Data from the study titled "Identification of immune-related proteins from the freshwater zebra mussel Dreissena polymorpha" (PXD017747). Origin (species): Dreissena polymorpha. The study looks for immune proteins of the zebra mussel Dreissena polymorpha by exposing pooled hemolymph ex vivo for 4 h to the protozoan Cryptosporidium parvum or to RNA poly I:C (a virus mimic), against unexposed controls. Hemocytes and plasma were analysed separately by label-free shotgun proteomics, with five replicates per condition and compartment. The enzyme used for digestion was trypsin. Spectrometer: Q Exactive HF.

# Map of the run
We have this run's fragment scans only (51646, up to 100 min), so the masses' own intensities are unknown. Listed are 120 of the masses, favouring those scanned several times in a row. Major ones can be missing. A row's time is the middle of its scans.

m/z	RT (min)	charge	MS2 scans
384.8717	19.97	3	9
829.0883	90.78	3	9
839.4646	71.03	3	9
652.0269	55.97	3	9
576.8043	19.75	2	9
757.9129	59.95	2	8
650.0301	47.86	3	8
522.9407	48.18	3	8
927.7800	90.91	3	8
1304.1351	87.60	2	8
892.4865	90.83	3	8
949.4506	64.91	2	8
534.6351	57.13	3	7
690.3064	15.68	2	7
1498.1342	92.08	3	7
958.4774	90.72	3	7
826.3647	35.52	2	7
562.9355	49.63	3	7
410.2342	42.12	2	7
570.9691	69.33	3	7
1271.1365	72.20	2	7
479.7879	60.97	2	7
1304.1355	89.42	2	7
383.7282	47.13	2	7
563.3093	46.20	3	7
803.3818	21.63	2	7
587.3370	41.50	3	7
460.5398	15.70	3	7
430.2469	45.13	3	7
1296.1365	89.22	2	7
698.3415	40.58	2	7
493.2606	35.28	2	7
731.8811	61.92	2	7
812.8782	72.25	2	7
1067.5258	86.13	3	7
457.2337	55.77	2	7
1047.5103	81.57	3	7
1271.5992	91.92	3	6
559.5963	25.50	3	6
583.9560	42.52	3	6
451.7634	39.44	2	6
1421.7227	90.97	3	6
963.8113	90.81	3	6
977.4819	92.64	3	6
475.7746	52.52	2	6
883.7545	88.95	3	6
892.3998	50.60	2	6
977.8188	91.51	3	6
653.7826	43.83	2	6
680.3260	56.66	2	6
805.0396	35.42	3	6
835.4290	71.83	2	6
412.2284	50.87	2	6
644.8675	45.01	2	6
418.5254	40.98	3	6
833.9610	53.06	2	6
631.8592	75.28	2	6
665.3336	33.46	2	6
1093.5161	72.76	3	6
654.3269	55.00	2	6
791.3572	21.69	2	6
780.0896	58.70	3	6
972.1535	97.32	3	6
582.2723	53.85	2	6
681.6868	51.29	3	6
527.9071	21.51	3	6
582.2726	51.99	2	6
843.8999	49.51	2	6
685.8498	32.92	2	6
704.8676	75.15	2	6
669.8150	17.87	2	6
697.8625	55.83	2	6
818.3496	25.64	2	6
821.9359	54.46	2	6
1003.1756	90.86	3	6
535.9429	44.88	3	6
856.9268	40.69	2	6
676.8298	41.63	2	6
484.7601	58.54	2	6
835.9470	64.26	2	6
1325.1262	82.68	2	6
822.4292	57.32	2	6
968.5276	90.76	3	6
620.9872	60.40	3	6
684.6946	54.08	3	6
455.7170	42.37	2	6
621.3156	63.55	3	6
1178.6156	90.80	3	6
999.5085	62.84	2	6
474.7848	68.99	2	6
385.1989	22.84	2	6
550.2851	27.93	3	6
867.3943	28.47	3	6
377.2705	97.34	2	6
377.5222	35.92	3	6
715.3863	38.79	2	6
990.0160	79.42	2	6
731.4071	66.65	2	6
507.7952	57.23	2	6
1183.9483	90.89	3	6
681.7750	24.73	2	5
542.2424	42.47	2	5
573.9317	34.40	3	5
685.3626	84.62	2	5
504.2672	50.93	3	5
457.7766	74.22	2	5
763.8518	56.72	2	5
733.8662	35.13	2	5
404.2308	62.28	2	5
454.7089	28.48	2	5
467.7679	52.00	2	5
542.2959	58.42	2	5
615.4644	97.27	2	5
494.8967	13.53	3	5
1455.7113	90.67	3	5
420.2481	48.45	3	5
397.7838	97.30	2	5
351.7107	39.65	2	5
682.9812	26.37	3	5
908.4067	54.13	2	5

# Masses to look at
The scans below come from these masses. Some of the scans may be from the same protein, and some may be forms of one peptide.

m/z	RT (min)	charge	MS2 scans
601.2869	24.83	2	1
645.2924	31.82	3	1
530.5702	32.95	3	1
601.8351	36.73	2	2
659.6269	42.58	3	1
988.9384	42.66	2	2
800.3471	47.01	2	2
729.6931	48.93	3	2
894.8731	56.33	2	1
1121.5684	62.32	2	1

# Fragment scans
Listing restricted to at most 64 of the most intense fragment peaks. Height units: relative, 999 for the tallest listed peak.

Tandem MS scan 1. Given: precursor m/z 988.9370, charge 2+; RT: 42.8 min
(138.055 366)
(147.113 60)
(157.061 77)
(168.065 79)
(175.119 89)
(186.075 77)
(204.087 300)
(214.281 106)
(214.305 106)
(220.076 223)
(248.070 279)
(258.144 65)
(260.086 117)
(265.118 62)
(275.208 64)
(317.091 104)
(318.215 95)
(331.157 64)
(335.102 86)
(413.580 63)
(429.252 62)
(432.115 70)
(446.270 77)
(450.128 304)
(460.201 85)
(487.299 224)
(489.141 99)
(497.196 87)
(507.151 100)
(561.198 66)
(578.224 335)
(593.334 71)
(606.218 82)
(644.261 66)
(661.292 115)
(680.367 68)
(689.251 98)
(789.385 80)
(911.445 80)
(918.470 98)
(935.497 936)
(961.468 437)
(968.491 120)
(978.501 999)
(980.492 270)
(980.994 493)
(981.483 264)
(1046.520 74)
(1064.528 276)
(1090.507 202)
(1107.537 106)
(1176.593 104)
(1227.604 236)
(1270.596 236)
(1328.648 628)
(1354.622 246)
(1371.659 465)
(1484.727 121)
Match: C[Carbamidomethyl]SSDGVTYEPNSSFQK[Carbamyl]K
ID confidence: 0.90
Close rivals: none found
Peaks accounted for: 147.11 is y1, 318.22 is y2, 446.27 is y3, 593.33 is y4, 680.37 is y5, 978.50 is y8, 1107.54 is y9, 1270.60 is y10, 1371.66 is y11, 248.07 is b2, 335.10 is b3, 450.13 is b4, 507.15 is b5, 606.22 is b6, 429.25 is y3-NH3, 961.47 is y8-NH3, 1090.51 is y9-NH3, 1354.62 is y11-NH3, 317.09 is b3-H2O, 432.12 is b4-H2O, 489.14 is b5-H2O, 689.25 is b7-H2O, 220.08 is a2, 578.22 is a6, 258.14 is int GVT, 260.09 is int SDG, 265.12 is int TY, 661.29 is int PNSSFQ

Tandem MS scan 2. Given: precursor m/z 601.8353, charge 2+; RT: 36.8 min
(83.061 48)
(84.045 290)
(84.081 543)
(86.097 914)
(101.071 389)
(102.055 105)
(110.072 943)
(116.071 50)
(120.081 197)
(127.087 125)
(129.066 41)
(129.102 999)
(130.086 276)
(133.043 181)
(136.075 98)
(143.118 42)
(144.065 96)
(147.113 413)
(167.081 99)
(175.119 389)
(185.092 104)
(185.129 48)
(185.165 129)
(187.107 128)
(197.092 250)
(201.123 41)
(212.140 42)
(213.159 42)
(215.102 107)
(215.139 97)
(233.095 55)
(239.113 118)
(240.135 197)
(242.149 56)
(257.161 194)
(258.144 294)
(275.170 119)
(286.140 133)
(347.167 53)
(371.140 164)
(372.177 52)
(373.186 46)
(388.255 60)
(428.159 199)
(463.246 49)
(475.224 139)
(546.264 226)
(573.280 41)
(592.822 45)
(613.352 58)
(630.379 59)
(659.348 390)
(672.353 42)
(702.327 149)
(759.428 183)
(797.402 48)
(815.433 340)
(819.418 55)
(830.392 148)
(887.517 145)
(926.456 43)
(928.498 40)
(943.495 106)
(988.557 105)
Match: [Acetyl]-TATKEELLQK
ID confidence: 0.99
Close rivals: none found
Peaks accounted for: 147.11 is y1, 275.17 is y2, 388.26 is y3, 630.38 is y5, 759.43 is y6, 887.52 is y7, 988.56 is y8, 144.07 is b1, 215.10 is b2, 573.28 is b5, 702.33 is b6, 928.50 is b8, 129.10 is y1-H2O, 130.09 is y1-NH3, 257.16 is y2-H2O, 258.14 is y2-NH3, 613.35 is y5-NH3, 197.09 is b2-H2O, 797.40 is b7-H2O, 116.07 is a1, 187.11 is a2, 592.82 is precursor-H2O(2+), 372.18 is int EEL, 84.05 is immonium E-H2O, 84.08 is immonium K-NH3, 86.10 is immonium L/I, 101.07 is immonium Q, 102.06 is immonium E
Likely co-fragmented peptide: EMQGVLAEGNR, charge 2, m/z 602.29; its peaks: 175.12 is y1, 475.22 is y4, 546.26 is y5, 659.35 is y6, 815.43 is y8, 943.50 is y9

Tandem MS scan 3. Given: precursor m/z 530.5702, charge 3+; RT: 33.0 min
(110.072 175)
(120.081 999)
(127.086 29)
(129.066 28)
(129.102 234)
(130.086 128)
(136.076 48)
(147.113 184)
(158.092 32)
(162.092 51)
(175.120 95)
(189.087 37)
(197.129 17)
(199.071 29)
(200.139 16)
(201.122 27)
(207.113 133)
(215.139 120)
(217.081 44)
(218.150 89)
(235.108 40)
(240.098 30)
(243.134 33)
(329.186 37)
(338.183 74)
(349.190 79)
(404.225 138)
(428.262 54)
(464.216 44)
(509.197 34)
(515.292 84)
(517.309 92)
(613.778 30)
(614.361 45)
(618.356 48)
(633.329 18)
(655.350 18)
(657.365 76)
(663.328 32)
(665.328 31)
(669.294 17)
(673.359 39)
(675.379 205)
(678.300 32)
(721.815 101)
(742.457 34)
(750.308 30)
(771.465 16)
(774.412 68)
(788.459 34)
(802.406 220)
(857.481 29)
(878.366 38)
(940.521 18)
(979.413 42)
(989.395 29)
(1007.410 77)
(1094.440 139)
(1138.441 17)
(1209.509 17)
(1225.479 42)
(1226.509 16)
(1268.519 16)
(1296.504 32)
Match: FSEQAERYDDMAK
ID confidence: 0.99
Close rivals: none found
Peaks accounted for: 147.11 is y1, 218.15 is y2, 349.19 is y3, 464.22 is y4, 613.78 is y10(2+), 678.30 is y11(2+), 721.82 is y12(2+), 235.11 is b2, 129.10 is y1-H2O, 130.09 is y1-NH3, 200.14 is y2-H2O, 201.12 is y2-NH3, 669.29 is y11-H2O(2+), 207.11 is a2, 189.09 is int SE-CO, 199.07 is int SE-H2O, 217.08 is int SE, 120.08 is immonium F, 136.08 is immonium Y
Likely co-fragmented peptide: LRQTSSELGTITQR, charge 3, m/z 530.63; its peaks: 175.12 is y1, 404.23 is y3, 517.31 is y4, 618.36 is y5, 673.36 is b6, 675.38 is y6, 788.46 is y7, 802.41 is b7

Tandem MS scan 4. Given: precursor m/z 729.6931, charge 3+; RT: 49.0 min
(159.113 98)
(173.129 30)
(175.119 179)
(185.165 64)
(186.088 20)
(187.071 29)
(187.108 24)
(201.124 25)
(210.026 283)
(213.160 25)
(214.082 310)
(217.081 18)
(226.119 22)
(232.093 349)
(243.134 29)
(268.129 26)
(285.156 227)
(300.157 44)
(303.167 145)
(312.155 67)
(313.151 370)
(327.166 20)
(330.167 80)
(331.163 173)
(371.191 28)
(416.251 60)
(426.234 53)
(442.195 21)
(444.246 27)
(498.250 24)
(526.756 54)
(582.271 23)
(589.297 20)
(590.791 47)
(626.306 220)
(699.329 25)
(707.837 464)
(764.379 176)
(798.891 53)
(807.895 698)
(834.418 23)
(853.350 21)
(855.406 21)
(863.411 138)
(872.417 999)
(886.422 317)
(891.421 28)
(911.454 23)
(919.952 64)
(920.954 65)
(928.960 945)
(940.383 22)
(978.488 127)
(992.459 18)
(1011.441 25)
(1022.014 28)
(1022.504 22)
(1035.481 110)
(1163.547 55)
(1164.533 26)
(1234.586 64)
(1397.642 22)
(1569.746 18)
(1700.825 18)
Match: SGSVIESLYAQGSGTGSSSTRR
ID confidence: 0.99
Close rivals: none found
Peaks accounted for: 175.12 is y1, 498.25 is y10(2+), 526.76 is y11(2+), 590.79 is y12(2+), 626.31 is y13(2+), 707.84 is y14(2+), 764.38 is y15(2+), 807.90 is y16(2+), 872.42 is y17(2+), 928.96 is y18(2+), 978.49 is y19(2+), 1022.01 is y20(2+), 232.09 is b3, 331.16 is b4, 444.25 is b5, 891.42 is y9-NH3, 1035.48 is y11-NH3, 1163.55 is y12-NH3, 582.27 is y12-NH3(2+), 1234.59 is y13-NH3, 1397.64 is y14-NH3, 699.33 is y14-NH3(2+), 798.89 is y16-H2O(2+), 863.41 is y17-H2O(2+), 919.95 is y18-H2O(2+), 214.08 is b3-H2O, 313.15 is b4-H2O, 426.23 is b5-H2O, 303.17 is a4, 416.25 is a5, 159.11 is int SV-CO, 173.13 is int SL-CO, 185.17 is int VI-CO, 186.09 is int QG, 187.11 is int SV, 201.12 is int SL, 213.16 is int VI, 217.08 is int ES, 243.13 is int IE, 312.16 is int IES-H2O, 330.17 is int IES

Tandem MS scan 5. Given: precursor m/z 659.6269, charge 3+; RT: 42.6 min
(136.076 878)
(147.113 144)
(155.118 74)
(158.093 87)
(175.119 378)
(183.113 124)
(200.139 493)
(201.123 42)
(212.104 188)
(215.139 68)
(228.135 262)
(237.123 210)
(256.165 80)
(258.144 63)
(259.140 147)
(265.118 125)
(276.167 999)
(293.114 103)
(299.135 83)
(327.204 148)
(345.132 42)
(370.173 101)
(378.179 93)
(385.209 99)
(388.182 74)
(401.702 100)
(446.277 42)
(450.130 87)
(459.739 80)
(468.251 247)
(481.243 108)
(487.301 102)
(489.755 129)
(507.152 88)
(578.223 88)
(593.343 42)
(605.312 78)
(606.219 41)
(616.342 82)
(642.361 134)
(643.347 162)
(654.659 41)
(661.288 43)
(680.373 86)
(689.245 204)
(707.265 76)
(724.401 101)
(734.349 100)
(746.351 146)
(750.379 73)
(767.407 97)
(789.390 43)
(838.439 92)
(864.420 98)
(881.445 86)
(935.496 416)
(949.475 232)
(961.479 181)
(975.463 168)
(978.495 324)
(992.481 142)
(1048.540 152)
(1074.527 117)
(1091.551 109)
The same neutral mass as scan 1, in a different charge state and at about the same time. Recurring here: that scan's b4, b5, b6, y1, y3, y4, y5 and y8.
Match: C[Carbamidomethyl]SSDGVTYEPNSSFQK[Carbamyl]K
ID confidence: 0.90
Close rivals: none found
Peaks accounted for: 147.11 is y1, 446.28 is y3, 593.34 is y4, 680.37 is y5, 767.41 is y6, 881.45 is y7, 978.50 is y8, 489.76 is y8(2+), 450.13 is b4, 507.15 is b5, 606.22 is b6, 707.27 is b7, 750.38 is y6-NH3, 864.42 is y7-NH3, 961.48 is y8-NH3, 481.24 is y8-NH3(2+), 578.22 is a6, 258.14 is int GVT, 299.14 is int PNS, 136.08 is immonium Y

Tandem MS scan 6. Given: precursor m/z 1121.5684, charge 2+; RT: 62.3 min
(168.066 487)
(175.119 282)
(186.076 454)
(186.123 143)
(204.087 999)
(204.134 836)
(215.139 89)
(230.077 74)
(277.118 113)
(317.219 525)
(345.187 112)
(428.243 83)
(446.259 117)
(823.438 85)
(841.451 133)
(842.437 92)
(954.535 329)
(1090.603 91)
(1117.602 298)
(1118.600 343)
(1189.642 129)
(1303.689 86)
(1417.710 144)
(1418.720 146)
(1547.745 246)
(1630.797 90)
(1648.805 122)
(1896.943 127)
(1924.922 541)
Match: not identified

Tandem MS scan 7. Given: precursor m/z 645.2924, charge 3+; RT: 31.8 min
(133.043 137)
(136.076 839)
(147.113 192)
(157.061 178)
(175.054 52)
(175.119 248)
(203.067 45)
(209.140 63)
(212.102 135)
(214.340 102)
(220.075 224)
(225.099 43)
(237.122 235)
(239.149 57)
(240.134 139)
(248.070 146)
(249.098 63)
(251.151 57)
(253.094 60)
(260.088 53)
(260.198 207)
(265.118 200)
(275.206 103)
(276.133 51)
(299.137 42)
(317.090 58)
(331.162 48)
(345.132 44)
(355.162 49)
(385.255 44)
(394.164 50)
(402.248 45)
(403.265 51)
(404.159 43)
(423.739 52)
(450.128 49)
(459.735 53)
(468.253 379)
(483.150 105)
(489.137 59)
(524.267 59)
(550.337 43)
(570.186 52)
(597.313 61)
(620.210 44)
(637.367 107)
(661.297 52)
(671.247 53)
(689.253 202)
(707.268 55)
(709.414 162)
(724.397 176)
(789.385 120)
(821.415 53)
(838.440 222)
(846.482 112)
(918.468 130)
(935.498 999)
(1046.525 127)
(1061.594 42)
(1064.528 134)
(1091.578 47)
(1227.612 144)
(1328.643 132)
Compared with scan 5, the neutral mass is about 43.00 Da lighter. Recurring here: that scan's b4, b7 and y1. Moved by the same mass: that scan's y3 to 403.27, y4 to 550.34, y5 to 637.37, y6 to 724.40, y7 to 838.44.
Match: C[Carbamidomethyl]SSDGVTYEPNSSFQKK
ID confidence: 0.99
Close rivals: none found
Peaks accounted for: 147.11 is y1, 275.21 is y2, 403.27 is y3, 550.34 is y4, 637.37 is y5, 724.40 is y6, 838.44 is y7, 935.50 is y8, 468.25 is y8(2+), 1064.53 is y9, 1227.61 is y10, 1328.64 is y11, 248.07 is b2, 450.13 is b4, 707.27 is b7, 385.26 is y3-H2O, 821.42 is y7-NH3, 918.47 is y8-NH3, 459.74 is y8-NH3(2+), 1046.53 is y9-H2O, 317.09 is b3-H2O, 489.14 is b5-H2O, 689.25 is b7-H2O, 133.04 is a1, 220.08 is a2, 203.07 is int SD, 212.10 is int PN, 237.12 is int TY-CO, 260.09 is int SDG, 265.12 is int TY, 276.13 is int FQ, 299.14 is int PNS, 394.16 is int TYE, 661.30 is int PNSSFQ, 136.08 is immonium Y

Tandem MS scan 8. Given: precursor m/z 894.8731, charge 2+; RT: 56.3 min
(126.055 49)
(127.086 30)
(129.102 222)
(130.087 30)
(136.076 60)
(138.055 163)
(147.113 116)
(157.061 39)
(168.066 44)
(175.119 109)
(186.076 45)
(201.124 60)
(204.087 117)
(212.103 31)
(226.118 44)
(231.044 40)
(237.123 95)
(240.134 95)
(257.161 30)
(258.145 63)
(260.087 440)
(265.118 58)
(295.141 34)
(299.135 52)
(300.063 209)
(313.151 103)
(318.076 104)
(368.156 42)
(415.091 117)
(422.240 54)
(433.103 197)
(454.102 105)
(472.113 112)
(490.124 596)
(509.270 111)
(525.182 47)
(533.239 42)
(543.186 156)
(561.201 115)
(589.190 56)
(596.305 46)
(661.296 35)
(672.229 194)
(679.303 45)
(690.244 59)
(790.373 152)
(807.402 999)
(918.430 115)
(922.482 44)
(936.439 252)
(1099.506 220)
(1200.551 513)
Match: C[Pyro-carbamidomethyl]SSDGVTYEPNSSFQK
ID confidence: 0.75
Close rivals: none found
Peaks accounted for: 147.11 is y1, 422.24 is y3, 509.27 is y4, 596.31 is y5, 807.40 is y7, 936.44 is y8, 1099.51 is y9, 1200.55 is y10, 231.04 is b2, 318.08 is b3, 433.10 is b4, 490.12 is b5, 589.19 is b6, 690.24 is b7, 129.10 is y1-H2O, 130.09 is y1-NH3, 257.16 is y2-H2O, 258.15 is y2-NH3, 790.37 is y7-NH3, 918.43 is y8-H2O, 300.06 is b3-H2O, 415.09 is b4-H2O, 472.11 is b5-H2O, 672.23 is b7-H2O, 561.20 is a6, 201.12 is int VT, 212.10 is int PN, 237.12 is int TY-CO, 260.09 is int SDG, 265.12 is int TY, 299.14 is int PNS, 533.24 is int PNSSF, 661.30 is int PNSSFQ, 136.08 is immonium Y

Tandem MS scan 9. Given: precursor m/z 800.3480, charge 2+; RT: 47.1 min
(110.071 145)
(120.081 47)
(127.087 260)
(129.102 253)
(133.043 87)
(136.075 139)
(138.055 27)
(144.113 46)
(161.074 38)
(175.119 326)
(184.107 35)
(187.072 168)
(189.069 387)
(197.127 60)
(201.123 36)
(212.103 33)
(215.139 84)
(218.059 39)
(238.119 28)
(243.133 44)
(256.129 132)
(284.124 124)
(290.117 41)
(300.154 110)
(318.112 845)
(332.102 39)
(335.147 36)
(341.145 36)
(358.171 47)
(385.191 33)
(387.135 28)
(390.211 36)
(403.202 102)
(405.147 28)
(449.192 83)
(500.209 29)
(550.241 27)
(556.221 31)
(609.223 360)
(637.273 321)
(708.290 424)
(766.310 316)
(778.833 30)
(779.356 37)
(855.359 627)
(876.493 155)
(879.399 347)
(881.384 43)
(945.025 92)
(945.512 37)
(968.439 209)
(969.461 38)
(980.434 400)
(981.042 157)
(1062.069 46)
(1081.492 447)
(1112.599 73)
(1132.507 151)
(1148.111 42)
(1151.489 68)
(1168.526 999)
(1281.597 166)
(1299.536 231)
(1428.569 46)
Match: [Carbamyl]-KEGC[Carbamidomethyl]NLFVC[Carbamidomethyl]NC[Carbamidomethyl]R
ID confidence: 0.55
Close rivals: K[Carbamyl]EGC[Carbamidomethyl]NLFVC[Carbamidomethyl]NC[Carbamidomethyl]R, 0.30
The site of the modification is ambiguous.
Fragments explained for the leading candidate: 175.12 is y1, 335.15 is y2, 449.19 is y3, 609.22 is y4, 708.29 is y5, 855.36 is y6, 968.44 is y7, 1299.54 is y10, 1428.57 is y11, 358.17 is b3, 1151.49 is b9, 284.12 is b2-NH3, 341.15 is b3-NH3, 144.11 is a1, 332.10 is int GC[Carbamidomethyl]N, 120.08 is immonium F, 133.04 is immonium C(cam)

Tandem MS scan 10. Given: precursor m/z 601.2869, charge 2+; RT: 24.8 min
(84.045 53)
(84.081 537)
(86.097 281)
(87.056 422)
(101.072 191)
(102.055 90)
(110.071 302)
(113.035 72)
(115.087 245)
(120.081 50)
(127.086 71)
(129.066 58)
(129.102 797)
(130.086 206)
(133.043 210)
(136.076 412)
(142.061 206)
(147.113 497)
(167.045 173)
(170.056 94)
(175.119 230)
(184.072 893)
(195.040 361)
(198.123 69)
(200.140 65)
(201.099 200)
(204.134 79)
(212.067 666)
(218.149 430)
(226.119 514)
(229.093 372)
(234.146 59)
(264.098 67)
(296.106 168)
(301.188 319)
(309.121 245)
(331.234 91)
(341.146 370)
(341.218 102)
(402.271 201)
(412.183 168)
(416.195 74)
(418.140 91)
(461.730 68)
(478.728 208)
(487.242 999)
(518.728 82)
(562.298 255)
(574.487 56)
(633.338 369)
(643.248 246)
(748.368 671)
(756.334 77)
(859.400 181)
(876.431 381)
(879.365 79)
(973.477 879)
Match: NNPQDAC[Carbamidomethyl]ALAK
ID confidence: 0.99
Close rivals: none found
Peaks accounted for: 147.11 is y1, 218.15 is y2, 331.23 is y3, 402.27 is y4, 562.30 is y5, 633.34 is y6, 748.37 is y7, 876.43 is y8, 973.48 is y9, 487.24 is y9(2+), 229.09 is b2, 129.10 is y1-H2O, 130.09 is y1-NH3, 200.14 is y2-H2O, 859.40 is y8-NH3, 478.73 is y9-NH3(2+), 212.07 is b2-NH3, 309.12 is b3-NH3, 87.06 is a1, 201.10 is a2, 198.12 is int PQ-CO, 226.12 is int PQ, 341.15 is int PQD, 412.18 is int PQDA, 416.20 is int AC[Carbamidomethyl]AL, 418.14 is int DAC[Carbamidomethyl]A, 643.25 is int PQDAC[Carbamidomethyl]A, 84.05 is immonium Q-NH3, 84.08 is immonium K-NH3, 86.10 is immonium L/I, 101.07 is immonium Q, 133.04 is immonium C(cam)

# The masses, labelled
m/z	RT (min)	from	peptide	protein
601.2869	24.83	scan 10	NNPQDAC[Carbamidomethyl]ALAK	14-3-3 domain-containing protein (A0A9D4I938)
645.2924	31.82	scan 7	C[Carbamidomethyl]SSDGVTYEPNSSFQKK	Uncharacterized protein (A0A9D4M2D1)
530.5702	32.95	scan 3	FSEQAERYDDMAK	14-3-3 domain-containing protein (A0A9D4I938)
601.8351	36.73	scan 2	[Acetyl]-TATKEELLQK	14-3-3 domain-containing protein (A0A9D4I938)
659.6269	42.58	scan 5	C[Carbamidomethyl]SSDGVTYEPNSSFQK[Carbamyl]K	Uncharacterized protein (A0A9D4M2D1)
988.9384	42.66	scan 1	C[Carbamidomethyl]SSDGVTYEPNSSFQK[Carbamyl]K	Uncharacterized protein (A0A9D4M2D1)
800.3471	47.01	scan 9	[Carbamyl]-KEGC[Carbamidomethyl]NLFVC[Carbamidomethyl]NC[Carbamidomethyl]R (site uncertain)	Uncharacterized protein (A0A9D4M2D1)
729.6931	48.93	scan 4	SGSVIESLYAQGSGTGSSSTRR	Uncharacterized protein (A0A9D4M2D1)
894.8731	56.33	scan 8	C[Pyro-carbamidomethyl]SSDGVTYEPNSSFQK (uncertain)	Uncharacterized protein (A0A9D4M2D1), if the peptide is right
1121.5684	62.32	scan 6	no label	-

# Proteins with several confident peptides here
- Scans 1, 4, 5, 7 and 9: 3 peptides of Uncharacterized protein (DPMN_031328, A0A9D4M2D1). These scans cover residues 9-30 and 38-65 of its 179 residues. Scan 8 may belong here too.
- Scans 2, 3 and 10: 3 peptides of 14-3-3 domain-containing protein (DPMN_187485, A0A9D4I938). These scans cover residues 2-11, 14-26 and 192-202 of its 251 residues.